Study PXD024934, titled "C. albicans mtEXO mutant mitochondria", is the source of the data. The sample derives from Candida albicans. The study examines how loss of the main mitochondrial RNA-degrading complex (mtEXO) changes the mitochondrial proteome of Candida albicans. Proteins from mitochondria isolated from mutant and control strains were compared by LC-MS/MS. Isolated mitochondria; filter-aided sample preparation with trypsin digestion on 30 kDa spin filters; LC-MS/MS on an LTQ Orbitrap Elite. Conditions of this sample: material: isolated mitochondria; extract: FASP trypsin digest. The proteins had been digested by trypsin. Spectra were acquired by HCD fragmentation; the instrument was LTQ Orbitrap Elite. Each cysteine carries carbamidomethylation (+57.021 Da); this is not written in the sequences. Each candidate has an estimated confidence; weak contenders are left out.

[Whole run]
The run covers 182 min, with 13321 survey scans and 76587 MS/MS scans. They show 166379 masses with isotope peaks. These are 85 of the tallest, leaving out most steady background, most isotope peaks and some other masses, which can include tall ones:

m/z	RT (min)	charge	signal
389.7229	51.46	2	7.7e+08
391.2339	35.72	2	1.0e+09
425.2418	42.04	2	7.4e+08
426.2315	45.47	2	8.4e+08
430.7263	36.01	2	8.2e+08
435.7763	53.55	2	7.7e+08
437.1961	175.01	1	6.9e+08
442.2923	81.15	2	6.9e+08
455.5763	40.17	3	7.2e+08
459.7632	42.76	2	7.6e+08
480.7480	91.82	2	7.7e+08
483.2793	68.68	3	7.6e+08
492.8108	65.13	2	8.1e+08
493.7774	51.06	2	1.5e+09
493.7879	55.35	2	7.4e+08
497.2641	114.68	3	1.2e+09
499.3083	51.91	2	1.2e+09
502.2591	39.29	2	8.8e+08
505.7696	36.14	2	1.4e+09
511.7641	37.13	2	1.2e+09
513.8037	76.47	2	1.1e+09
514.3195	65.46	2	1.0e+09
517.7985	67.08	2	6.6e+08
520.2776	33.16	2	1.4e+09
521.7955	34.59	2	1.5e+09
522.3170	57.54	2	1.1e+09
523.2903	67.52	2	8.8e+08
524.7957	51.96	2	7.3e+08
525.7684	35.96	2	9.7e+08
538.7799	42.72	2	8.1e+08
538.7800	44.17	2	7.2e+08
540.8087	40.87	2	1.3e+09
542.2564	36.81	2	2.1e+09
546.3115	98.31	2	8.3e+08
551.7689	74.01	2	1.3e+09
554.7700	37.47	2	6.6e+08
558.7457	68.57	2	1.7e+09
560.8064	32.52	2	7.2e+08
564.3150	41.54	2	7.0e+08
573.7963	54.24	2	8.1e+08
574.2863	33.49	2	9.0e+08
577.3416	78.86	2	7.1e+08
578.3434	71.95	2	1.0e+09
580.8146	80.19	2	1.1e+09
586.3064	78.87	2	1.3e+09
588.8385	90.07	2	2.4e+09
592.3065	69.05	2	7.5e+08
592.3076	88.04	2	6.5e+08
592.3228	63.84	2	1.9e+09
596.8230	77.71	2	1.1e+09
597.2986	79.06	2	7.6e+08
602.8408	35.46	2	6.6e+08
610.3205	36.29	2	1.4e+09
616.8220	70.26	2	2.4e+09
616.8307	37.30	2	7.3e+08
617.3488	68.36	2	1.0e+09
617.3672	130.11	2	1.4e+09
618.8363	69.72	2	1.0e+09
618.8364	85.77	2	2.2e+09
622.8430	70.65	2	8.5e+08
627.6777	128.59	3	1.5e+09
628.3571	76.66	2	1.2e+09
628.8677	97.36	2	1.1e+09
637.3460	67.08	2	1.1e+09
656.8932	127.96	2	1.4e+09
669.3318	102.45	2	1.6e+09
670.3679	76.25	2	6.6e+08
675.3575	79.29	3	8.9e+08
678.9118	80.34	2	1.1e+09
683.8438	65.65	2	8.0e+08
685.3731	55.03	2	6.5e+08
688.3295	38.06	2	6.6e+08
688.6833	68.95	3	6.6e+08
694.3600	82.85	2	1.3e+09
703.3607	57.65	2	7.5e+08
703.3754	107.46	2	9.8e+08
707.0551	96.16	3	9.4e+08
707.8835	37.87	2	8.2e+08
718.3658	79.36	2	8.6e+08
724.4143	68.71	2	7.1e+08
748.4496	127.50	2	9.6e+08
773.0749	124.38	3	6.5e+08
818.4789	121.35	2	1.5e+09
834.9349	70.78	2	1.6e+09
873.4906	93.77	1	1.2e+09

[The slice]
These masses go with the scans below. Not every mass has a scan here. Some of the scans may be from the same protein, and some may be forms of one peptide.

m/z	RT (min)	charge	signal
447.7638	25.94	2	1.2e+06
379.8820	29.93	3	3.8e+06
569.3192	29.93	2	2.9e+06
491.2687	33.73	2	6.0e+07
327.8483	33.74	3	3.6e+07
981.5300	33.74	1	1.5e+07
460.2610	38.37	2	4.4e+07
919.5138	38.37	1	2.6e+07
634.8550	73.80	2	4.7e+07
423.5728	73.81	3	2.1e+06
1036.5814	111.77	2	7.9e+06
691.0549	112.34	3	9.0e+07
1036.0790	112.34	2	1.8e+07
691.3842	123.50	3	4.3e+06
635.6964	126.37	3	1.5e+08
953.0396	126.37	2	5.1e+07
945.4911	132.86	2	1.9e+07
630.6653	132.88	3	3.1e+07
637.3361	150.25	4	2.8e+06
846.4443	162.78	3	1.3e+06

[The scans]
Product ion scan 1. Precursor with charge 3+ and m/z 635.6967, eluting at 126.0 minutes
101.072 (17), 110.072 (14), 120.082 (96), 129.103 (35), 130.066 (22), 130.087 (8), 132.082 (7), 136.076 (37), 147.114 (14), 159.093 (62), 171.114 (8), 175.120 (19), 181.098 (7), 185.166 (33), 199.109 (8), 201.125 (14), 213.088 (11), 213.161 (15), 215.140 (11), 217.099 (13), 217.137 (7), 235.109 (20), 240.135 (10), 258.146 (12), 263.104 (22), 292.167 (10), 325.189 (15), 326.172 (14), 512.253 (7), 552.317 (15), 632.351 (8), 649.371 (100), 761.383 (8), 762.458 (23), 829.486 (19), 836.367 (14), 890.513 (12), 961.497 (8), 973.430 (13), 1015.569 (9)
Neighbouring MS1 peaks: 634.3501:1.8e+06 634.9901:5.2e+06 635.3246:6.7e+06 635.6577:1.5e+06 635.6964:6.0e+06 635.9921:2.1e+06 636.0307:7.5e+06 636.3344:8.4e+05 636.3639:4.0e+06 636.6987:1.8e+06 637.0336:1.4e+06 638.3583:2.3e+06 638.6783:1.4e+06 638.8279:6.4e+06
Candidate: VLYKPDIWQLPTIYR
Reliability: 99%
Alternative assignments: none found
Source protein: Prohibitin (PHB2, Q5AND0)
Annotated peaks: 101.072 is Imm-Q, 136.076 is Imm-Y, 159.093 is Imm-W, 171.114 is int. PT-CO, 175.120 is y1, 181.098 is int. PT-H2O, 185.166 is a2, 199.109 is int. PT, 213.088 is int. PD, 213.161 is b2, 215.140 is int. TI, 292.167 is int. YK, 325.189 is y5²⁺, 326.172 is int. PDI, 512.253 is int. PDIW, 552.317 is y4, 649.371 is y5, 762.458 is y6, 829.486 is b7, 890.513 is y7, 1015.569 is b8

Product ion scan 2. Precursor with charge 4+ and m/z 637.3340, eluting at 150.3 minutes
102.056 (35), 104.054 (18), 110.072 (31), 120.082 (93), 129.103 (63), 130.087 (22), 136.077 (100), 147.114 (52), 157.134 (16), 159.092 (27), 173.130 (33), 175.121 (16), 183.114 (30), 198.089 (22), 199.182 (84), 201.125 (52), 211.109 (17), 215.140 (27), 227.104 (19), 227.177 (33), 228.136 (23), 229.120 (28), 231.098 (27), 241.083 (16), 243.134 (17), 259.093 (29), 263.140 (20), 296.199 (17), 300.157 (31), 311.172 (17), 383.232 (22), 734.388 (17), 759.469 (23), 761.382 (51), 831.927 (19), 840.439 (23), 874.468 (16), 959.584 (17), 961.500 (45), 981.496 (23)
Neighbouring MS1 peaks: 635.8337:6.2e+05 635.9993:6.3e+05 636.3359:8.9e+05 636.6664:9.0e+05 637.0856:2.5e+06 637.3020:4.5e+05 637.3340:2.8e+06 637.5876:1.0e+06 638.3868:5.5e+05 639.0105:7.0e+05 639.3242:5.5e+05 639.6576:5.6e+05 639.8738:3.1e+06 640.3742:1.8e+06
Candidate: LLEEVDAIGHLINKEEMMYGIK isolated at M+1
Reliability: 60%
Alternative assignments: none found
Source protein: Proteasome regulatory particle lid subunit (RPN5, A0A1D8PP77), if the peptide is right
Annotated peaks: 102.056 is Imm-E, 104.054 is Imm-M, 110.072 is Imm-H, 129.103 is y1-H2O, 130.087 is y1-NH3, 136.077 is Imm-Y, 147.114 is y1, 199.182 is a2, 227.177 is b2, 300.157 is int. DAI, 831.927 is y14²⁺, 981.496 is y17²⁺

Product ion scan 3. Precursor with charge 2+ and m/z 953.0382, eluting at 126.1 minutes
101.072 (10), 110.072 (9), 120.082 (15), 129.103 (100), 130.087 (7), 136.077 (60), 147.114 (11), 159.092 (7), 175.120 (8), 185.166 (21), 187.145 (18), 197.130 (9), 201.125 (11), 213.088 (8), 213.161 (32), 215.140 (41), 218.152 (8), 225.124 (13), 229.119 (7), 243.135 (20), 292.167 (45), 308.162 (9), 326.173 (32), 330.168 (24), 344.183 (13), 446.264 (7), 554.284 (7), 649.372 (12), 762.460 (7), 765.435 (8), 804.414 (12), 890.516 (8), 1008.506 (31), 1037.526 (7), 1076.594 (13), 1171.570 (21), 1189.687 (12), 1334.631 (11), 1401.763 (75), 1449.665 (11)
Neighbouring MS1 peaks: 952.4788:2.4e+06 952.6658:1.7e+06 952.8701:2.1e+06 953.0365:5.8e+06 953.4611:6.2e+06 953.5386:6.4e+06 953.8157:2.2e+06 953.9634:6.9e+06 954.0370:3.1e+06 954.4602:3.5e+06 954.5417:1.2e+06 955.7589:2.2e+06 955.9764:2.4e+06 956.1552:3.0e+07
The same neutral mass as scan 1, in a different charge state and at about the same time. Shared peaks include scan 1's b2, y1, y5, y6 and y7.
Candidate: VLYKPDIWQLPTIYR
Reliability: 99%
Alternative assignments: none found
Source protein: Prohibitin (PHB2, Q5AND0)
Annotated peaks: 101.072 is Imm-Q, 136.077 is Imm-Y, 159.092 is Imm-W, 175.120 is y1, 185.166 is a2, 213.161 is b2, 326.173 is int. PDI, 649.372 is y5, 762.460 is y6, 765.435 is y12²⁺, 890.516 is y7, 1076.594 is y8, 1189.687 is y9, 1401.763 is y11
Probable second peptide in the scan: ELTLDYYGFTEQDLAK [z=2] - 147.114 is y1, 218.152 is y2, 243.135 is b2, 344.183 is b3, 446.264 is y4, 804.414 is y7, 1008.506 is y9, 1171.570 is y10, 1334.631 is y11, 1449.665 is y12

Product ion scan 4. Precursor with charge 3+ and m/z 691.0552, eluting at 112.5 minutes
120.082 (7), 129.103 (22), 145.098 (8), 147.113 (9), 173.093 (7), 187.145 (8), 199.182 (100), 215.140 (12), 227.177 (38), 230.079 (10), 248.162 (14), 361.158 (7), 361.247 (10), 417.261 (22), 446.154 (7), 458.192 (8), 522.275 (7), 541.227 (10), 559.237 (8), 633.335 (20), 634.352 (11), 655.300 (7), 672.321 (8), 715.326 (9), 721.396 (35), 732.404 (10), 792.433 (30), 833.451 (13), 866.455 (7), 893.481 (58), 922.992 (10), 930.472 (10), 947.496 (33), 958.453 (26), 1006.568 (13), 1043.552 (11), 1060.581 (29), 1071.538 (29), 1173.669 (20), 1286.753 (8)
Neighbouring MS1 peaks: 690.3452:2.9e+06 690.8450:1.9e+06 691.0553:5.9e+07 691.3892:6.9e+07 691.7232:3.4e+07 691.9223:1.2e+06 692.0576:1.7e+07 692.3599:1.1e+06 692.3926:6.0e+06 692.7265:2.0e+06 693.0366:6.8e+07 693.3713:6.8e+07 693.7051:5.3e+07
Candidate: IILDNDTLLLNTVTDNRK
Reliability: 99%
Alternative assignments: none found
Source protein: Prohibitin (PHB2, Q5AND0)
Annotated peaks: 129.103 is y1-H2O, 147.113 is y1, 187.145 is int. TL-CO, 199.182 is a2, 215.140 is int. TL, 227.177 is b2, 230.079 is int. DN, 417.261 is y3, 446.154 is int. DNDT, 458.192 is int. LDND, 522.275 is y9-NH3²⁺, 633.335 is y5, 732.404 is y6, 833.451 is y7, 866.455 is y15²⁺, 922.992 is y16²⁺, 930.472 is y8-NH3, 947.496 is y8, 1043.552 is y9-NH3, 1060.581 is y9, 1173.669 is y10, 1286.753 is y11

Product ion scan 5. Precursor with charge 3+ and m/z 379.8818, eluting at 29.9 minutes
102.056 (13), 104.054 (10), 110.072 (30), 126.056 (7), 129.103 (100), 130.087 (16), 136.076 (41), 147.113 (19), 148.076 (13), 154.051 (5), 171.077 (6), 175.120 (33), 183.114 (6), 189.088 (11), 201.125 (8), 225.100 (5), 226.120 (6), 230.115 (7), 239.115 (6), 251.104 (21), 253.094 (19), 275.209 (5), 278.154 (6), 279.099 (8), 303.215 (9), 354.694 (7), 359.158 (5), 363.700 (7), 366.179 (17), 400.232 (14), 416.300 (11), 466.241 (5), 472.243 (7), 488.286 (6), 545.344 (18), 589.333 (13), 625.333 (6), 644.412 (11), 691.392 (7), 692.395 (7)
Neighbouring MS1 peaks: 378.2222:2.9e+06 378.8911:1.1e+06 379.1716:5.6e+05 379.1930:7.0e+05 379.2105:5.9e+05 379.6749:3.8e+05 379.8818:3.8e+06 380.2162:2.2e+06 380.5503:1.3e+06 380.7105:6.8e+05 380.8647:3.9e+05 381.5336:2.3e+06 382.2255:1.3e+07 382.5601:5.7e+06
Candidate: SKDYVELKR
Reliability: 98%
Alternative assignments: none found
Source protein: Prohibitin (PHB2, Q5AND0)
Annotated peaks: 102.056 is Imm-E, 136.076 is Imm-Y, 175.120 is y1, 303.215 is y2, 416.300 is y3, 545.344 is y4, 644.412 is y5

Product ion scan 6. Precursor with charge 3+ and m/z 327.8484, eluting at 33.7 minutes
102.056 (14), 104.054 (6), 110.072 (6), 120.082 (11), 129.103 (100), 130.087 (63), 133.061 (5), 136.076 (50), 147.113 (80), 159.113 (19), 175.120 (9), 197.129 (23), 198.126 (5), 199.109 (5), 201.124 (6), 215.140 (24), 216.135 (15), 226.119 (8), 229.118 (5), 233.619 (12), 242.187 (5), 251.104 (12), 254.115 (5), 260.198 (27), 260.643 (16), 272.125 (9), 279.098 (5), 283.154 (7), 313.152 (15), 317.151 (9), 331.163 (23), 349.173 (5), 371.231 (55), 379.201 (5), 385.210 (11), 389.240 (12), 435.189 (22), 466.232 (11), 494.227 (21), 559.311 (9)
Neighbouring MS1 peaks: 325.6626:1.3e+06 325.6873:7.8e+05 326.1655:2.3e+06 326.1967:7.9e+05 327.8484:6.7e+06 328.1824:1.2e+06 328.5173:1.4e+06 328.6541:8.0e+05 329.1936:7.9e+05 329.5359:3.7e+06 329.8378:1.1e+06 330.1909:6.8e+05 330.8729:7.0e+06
Relative to scan 5, this peptide measures about 156.10 Da lighter. Moved by the same mass: scan 5's y2 to 147.113 (y1 here), y3 to 260.198 (y2 here), y4 to 389.240 (y3 here).
Candidate: SKDYVELK
Reliability: 99%
Alternative assignments: none found
Source protein: Prohibitin (PHB2, Q5AND0)
Annotated peaks: 102.056 is Imm-E, 129.103 is y1-H2O, 130.087 is y1-NH3, 136.076 is Imm-Y, 147.113 is y1, 198.126 is b2-H2O, 199.109 is b2-NH3, 201.124 is int. VE-CO, 216.135 is b2, 229.118 is int. VE, 242.187 is y2-H2O, 251.104 is int. DY-CO, 260.198 is y2, 279.098 is int. DY, 313.152 is b3-H2O, 331.163 is b3, 371.231 is y3-H2O, 389.240 is y3, 466.232 is a4, 494.227 is b4

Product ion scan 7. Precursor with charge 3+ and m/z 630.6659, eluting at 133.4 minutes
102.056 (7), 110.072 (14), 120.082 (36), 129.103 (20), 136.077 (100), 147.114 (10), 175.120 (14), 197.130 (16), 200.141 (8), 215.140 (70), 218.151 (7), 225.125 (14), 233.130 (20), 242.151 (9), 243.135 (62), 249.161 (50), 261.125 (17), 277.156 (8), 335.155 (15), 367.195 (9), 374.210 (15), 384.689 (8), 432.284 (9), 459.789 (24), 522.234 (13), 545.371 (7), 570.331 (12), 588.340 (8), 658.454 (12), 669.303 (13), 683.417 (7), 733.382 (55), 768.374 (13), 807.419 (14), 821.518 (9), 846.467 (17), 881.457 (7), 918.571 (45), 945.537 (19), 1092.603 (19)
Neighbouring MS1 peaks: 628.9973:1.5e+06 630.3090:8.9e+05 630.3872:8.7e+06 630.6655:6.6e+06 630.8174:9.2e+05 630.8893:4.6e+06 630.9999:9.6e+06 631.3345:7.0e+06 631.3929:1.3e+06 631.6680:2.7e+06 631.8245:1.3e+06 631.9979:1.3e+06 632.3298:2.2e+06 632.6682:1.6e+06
Candidate: IYPEGTHFVIPWFQR
Reliability: 99%
Alternative assignments: none found
Source protein: Prohibitin (PHB2, Q5AND0)
Annotated peaks: 102.056 is Imm-E, 110.072 is Imm-H, 120.082 is Imm-F, 136.077 is Imm-Y, 175.120 is y1, 233.130 is int. YP-CO, 249.161 is a2, 261.125 is int. YP, 277.156 is b2, 367.195 is y5²⁺, 374.210 is b3, 522.234 is int. PEGTH, 669.303 is int. PEGTHF, 733.382 is y5, 807.419 is y13²⁺, 846.467 is y6, 945.537 is y7, 1092.603 is y8

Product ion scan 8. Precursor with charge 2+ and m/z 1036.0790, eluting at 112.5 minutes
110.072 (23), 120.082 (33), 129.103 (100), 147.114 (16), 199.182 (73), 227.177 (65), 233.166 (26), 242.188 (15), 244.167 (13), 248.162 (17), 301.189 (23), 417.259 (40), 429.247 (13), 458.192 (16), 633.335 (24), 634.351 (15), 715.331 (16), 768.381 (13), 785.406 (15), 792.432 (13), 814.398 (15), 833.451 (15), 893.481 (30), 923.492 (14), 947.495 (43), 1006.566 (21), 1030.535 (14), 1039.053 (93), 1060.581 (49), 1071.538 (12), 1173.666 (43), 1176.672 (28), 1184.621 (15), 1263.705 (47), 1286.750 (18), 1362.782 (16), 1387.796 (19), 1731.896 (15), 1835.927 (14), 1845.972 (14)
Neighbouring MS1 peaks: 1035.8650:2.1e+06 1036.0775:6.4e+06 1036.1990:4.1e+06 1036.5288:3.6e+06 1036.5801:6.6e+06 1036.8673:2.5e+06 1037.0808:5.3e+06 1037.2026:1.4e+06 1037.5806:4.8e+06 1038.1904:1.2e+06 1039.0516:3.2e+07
The same neutral mass as scan 4, at another charge and at about the same time. The peaks in common include that scan's y1, y3, y5, y7, y8, y9, y10 and y11.
Candidate: IILDNDTLLLNTVTDNRK
Reliability: 99%
Alternative assignments: none found
Source protein: Prohibitin (PHB2, Q5AND0)
Annotated peaks: 129.103 is y1-H2O, 147.114 is y1, 199.182 is a2, 227.177 is b2, 417.259 is y3, 458.192 is int. LDND, 633.335 is y5, 768.381 is b7-NH3, 785.406 is b7, 833.451 is y7, 947.495 is y8, 1060.581 is y9, 1173.666 is y10, 1286.750 is y11, 1387.796 is y12, 1731.896 is y15

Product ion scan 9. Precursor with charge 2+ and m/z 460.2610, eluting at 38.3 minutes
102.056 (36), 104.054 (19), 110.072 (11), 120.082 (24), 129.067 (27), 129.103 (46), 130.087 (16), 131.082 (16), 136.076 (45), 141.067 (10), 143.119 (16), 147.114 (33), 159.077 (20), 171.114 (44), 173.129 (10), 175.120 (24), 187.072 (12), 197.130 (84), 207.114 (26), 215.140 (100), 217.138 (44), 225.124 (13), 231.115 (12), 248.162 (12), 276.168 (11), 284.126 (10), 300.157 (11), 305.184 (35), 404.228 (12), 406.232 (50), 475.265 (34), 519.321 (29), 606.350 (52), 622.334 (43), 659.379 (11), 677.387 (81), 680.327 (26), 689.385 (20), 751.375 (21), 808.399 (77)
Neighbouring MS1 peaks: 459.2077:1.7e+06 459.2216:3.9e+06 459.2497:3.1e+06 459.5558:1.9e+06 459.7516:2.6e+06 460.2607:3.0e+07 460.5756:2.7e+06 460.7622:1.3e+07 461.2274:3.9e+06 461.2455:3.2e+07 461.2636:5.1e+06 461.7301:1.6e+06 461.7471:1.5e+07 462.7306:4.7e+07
Candidate: EIASLTGTK
Reliability: 99%
Alternative assignments: none found
Source protein: Prohibitin (PHB2, Q5AND0)
Annotated peaks: 102.056 is a1, 129.103 is y1-H2O, 130.087 is y1-NH3, 147.114 is y1, 215.140 is a2, 225.124 is b2-H2O, 248.162 is y2, 305.184 is y3, 406.232 is y4, 519.321 is y5, 606.350 is y6, 659.379 is y7-H2O, 677.387 is y7

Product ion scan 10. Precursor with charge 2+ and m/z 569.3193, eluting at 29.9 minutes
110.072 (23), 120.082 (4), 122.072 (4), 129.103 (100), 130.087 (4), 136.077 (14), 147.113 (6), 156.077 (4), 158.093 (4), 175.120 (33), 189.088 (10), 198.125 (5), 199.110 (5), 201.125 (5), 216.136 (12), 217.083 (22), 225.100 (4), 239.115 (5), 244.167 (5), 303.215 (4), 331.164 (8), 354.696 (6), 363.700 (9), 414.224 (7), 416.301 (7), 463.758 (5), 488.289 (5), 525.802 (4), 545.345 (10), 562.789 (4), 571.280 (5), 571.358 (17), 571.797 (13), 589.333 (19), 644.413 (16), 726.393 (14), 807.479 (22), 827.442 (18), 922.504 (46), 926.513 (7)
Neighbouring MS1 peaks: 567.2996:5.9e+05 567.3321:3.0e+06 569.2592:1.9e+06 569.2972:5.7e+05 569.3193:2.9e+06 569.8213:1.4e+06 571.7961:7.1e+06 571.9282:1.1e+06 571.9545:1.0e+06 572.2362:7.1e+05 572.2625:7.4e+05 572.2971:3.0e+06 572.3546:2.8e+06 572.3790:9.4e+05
The same neutral mass as scan 5, in a different charge state and at about the same time. Shared peaks include that scan's y1, y2, y3, y4 and y5.
Candidate: SKDYVELKR
Reliability: 99%
Alternative assignments: none found
Source protein: Prohibitin (PHB2, Q5AND0)
Annotated peaks: 136.077 is Imm-Y, 158.093 is y1-NH3, 175.120 is y1, 198.125 is b2-H2O, 199.110 is b2-NH3, 216.136 is b2, 303.215 is y2, 331.164 is b3, 416.301 is y3, 525.802 is y8²⁺, 545.345 is y4, 644.413 is y5, 807.479 is y6, 922.504 is y7

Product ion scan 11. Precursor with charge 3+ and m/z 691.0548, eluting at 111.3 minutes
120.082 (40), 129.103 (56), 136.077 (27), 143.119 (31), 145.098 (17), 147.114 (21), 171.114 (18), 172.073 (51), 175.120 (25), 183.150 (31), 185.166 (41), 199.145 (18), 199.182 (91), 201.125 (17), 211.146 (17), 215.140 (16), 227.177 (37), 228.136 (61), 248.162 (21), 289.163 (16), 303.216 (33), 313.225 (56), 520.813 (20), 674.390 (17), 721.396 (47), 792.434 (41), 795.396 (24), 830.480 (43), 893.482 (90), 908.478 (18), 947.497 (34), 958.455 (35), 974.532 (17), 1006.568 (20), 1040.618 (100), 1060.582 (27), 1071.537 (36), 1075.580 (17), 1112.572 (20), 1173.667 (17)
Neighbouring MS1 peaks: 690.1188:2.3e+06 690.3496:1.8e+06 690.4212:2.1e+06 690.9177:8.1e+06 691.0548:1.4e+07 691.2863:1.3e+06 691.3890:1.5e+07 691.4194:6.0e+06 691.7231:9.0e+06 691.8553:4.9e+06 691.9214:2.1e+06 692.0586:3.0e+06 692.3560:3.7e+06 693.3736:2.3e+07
The same neutral mass as scan 8, in a different charge state. Recurring here: scan 8's b2, y1, y8, y9 and y10.
Candidate: IILDNDTLLLNTVTDNRK
Reliability: 90%
Alternative assignments: none found
Source protein: Prohibitin (PHB2, Q5AND0)
Annotated peaks: 129.103 is y1-H2O, 147.114 is y1, 199.182 is a2, 227.177 is b2, 303.216 is y2, 947.497 is y8, 1060.582 is y9, 1173.667 is y10

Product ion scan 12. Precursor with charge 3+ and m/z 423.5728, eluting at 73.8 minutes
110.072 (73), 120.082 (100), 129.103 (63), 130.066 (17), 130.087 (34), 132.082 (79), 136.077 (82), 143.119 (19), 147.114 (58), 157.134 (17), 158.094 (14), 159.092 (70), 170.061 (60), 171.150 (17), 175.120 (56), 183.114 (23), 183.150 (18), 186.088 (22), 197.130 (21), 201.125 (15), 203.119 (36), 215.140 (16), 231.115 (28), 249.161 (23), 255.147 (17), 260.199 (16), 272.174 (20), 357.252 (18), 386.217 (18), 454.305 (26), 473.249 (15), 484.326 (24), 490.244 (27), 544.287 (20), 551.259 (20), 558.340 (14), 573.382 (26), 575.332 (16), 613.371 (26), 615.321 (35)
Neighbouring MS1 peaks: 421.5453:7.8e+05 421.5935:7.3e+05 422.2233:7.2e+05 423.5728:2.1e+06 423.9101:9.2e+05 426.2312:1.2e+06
Candidate: EIANILAASPNR
Reliability: 90%
Alternative assignments: none found
Source protein: Prohibitin (PHB2, Q5AND0)
Annotated peaks: 158.094 is y1-NH3, 175.120 is y1, 215.140 is a2, 386.217 is y3, 473.249 is y4, 544.287 is y5, 615.321 is y6

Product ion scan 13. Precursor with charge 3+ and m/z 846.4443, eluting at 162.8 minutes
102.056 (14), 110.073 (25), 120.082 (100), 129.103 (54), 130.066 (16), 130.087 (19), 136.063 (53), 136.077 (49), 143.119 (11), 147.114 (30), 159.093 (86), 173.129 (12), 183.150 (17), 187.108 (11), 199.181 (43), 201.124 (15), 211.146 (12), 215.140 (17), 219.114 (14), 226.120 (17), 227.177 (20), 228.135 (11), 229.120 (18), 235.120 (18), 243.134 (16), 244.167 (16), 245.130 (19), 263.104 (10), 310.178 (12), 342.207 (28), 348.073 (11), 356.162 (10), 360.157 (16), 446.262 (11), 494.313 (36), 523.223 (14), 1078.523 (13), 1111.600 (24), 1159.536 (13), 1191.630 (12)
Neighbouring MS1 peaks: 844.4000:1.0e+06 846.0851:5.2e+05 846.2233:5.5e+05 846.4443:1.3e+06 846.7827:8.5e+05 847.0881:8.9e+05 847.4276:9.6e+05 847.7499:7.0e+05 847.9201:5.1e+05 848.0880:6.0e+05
Candidate: unassigned

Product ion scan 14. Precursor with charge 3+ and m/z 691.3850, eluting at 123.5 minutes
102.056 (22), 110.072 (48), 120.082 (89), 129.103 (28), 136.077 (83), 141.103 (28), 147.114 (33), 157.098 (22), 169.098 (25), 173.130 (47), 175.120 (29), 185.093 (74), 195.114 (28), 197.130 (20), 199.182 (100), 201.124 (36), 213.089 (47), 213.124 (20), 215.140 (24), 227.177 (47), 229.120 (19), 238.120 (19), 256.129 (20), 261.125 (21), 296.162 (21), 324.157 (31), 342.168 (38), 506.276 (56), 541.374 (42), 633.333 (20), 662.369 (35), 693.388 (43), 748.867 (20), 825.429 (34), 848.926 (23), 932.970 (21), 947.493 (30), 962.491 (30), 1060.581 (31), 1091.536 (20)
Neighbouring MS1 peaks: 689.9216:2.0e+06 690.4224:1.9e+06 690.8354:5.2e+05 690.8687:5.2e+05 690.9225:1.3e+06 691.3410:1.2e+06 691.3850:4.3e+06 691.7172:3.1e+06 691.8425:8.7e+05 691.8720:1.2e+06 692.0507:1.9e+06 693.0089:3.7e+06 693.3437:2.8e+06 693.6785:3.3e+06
Candidate: IILDN(deam)DTLLLNTVTDNRK
Reliability: 45%
Alternative assignments: IILDNDTLLLNTVTDNRK isolated at M+1, probability 30%
The 1 Da shift has two readings: isotope or deamidation.
Source protein: Prohibitin (PHB2, Q5AND0), if the peptide is right
Annotated peaks for the first candidate: 129.103 is y1-H2O, 147.114 is y1, 199.182 is a2, 227.177 is b2, 633.333 is y5, 947.493 is y8, 1060.581 is y9

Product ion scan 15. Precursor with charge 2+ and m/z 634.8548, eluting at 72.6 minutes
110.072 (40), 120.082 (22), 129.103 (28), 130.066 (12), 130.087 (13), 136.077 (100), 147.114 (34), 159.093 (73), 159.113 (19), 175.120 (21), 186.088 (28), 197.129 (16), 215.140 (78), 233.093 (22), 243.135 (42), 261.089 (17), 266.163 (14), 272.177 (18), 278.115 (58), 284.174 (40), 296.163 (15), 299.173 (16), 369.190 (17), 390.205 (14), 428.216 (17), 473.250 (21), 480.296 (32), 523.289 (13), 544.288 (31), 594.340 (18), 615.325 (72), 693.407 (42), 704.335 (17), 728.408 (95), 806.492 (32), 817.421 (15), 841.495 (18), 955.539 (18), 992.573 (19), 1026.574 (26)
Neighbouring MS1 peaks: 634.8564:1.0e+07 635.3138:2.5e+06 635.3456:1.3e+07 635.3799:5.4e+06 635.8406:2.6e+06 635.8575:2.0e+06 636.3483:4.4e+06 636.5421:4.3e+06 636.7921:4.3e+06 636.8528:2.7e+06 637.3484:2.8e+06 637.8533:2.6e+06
Same neutral mass as scan 12, in a different charge state. The peaks in common include that scan's y1, y4, y5 and y6.
Candidate: EIANILAASPNR
Reliability: 99%
Alternative assignments: none found
Source protein: Prohibitin (PHB2, Q5AND0)
Annotated peaks: 175.120 is y1, 215.140 is a2, 243.135 is b2, 296.163 is b3-H2O, 299.173 is int. IAN, 369.190 is y3-NH3, 428.216 is b4, 473.250 is y4, 523.289 is b5-H2O, 544.288 is y5, 615.325 is y6, 728.408 is y7, 841.495 is y8, 955.539 is y9, 1026.574 is y10
Probable second peptide in the scan: YNWIVNPVHK [z=2] - 147.114 is y1, 278.115 is b2, 284.174 is y2, 480.296 is y4, 594.340 is y5, 693.407 is y6, 806.492 is y7, 992.573 is y8

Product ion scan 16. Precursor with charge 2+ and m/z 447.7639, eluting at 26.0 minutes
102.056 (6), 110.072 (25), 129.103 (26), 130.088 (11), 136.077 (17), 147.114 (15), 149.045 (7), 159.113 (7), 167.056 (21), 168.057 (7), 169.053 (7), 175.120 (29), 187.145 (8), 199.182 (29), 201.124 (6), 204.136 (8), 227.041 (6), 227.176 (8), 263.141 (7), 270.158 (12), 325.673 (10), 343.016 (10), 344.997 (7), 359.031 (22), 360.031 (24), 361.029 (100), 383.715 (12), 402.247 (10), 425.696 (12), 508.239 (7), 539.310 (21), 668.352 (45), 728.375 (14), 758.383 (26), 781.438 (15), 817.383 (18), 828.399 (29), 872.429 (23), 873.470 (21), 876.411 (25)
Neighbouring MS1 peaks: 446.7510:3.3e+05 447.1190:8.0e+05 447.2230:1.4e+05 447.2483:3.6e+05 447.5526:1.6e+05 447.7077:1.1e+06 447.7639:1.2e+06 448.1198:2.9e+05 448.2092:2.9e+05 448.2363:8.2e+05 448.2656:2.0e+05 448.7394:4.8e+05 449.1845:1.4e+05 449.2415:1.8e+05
Candidate: IIEHNLR
Reliability: 99%
Alternative assignments: none found
Source protein: Proteasome regulatory particle lid subunit (RPN5, A0A1D8PP77)
Annotated peaks: 102.056 is Imm-E, 110.072 is Imm-H, 175.120 is y1, 199.182 is a2, 227.176 is b2, 270.158 is y4²⁺, 325.673 is y5-H2O²⁺, 402.247 is y3, 539.310 is y4, 668.352 is y5, 781.438 is y6

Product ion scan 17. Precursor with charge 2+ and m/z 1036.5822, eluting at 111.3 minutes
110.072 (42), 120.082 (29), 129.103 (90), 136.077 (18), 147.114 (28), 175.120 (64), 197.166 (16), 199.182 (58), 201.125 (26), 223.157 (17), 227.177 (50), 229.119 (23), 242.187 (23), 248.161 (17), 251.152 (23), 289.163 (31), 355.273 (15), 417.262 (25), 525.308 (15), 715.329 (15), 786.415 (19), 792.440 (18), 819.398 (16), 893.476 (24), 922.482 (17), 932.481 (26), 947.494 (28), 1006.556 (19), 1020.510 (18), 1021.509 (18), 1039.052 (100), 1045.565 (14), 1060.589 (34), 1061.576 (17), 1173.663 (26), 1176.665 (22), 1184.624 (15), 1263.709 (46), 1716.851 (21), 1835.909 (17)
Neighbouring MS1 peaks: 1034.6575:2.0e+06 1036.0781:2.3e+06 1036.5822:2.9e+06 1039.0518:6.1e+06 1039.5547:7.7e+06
Candidate: IILDNDTLLLNTVTDNRK isolated at M+1
Reliability: 90%
Alternative assignments: none found
Source protein: Prohibitin (PHB2, Q5AND0)
Annotated peaks: 129.103 is y1-H2O, 147.114 is y1, 199.182 is a2, 227.177 is b2, 417.262 is y3, 947.494 is y8, 1060.589 is y9, 1173.663 is y10

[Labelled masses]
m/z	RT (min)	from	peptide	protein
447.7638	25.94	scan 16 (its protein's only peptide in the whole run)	IIEHNLR	RPN5 (rests on one peptide)
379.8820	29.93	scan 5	SKDYVELKR	PHB2
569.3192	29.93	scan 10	SKDYVELKR	PHB2
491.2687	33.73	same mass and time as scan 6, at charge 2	SKDYVELK	PHB2
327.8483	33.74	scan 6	SKDYVELK	PHB2
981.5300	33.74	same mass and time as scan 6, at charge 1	SKDYVELK	PHB2
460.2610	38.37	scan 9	EIASLTGTK	PHB2
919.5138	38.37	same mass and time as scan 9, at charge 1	EIASLTGTK	PHB2
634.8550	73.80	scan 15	EIANILAASPNR	PHB2
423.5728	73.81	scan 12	EIANILAASPNR	PHB2
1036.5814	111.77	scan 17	IILDNDTLLLNTVTDNRK isolated at M+1	PHB2
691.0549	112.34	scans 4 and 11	IILDNDTLLLNTVTDNRK	PHB2
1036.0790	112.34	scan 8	IILDNDTLLLNTVTDNRK	PHB2
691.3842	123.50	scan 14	IILDN(deam)DTLLLNTVTDNRK (only a guess)	PHB2, if the peptide is right
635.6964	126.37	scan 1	VLYKPDIWQLPTIYR	PHB2
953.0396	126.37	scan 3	VLYKPDIWQLPTIYR	PHB2
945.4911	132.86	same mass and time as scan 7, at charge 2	IYPEGTHFVIPWFQR	PHB2
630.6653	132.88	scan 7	IYPEGTHFVIPWFQR	PHB2
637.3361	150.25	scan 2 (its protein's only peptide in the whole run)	LLEEVDAIGHLINKEEMMYGIK isolated at M+1 (uncertain)	RPN5, if the peptide is right (rests on one peptide)
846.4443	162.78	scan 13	no label	-

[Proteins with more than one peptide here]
- Scans 1, 3, 4, 5, 6, 7, 8, 9, 10, 11, 12, 15 and 17: 7 peptides of Prohibitin (PHB2, Q5AND0). These scans cover residues 78-92, 104-112, 123-137, 260-268 and 274-303 of its 303 residues. Scan 14 may belong here too.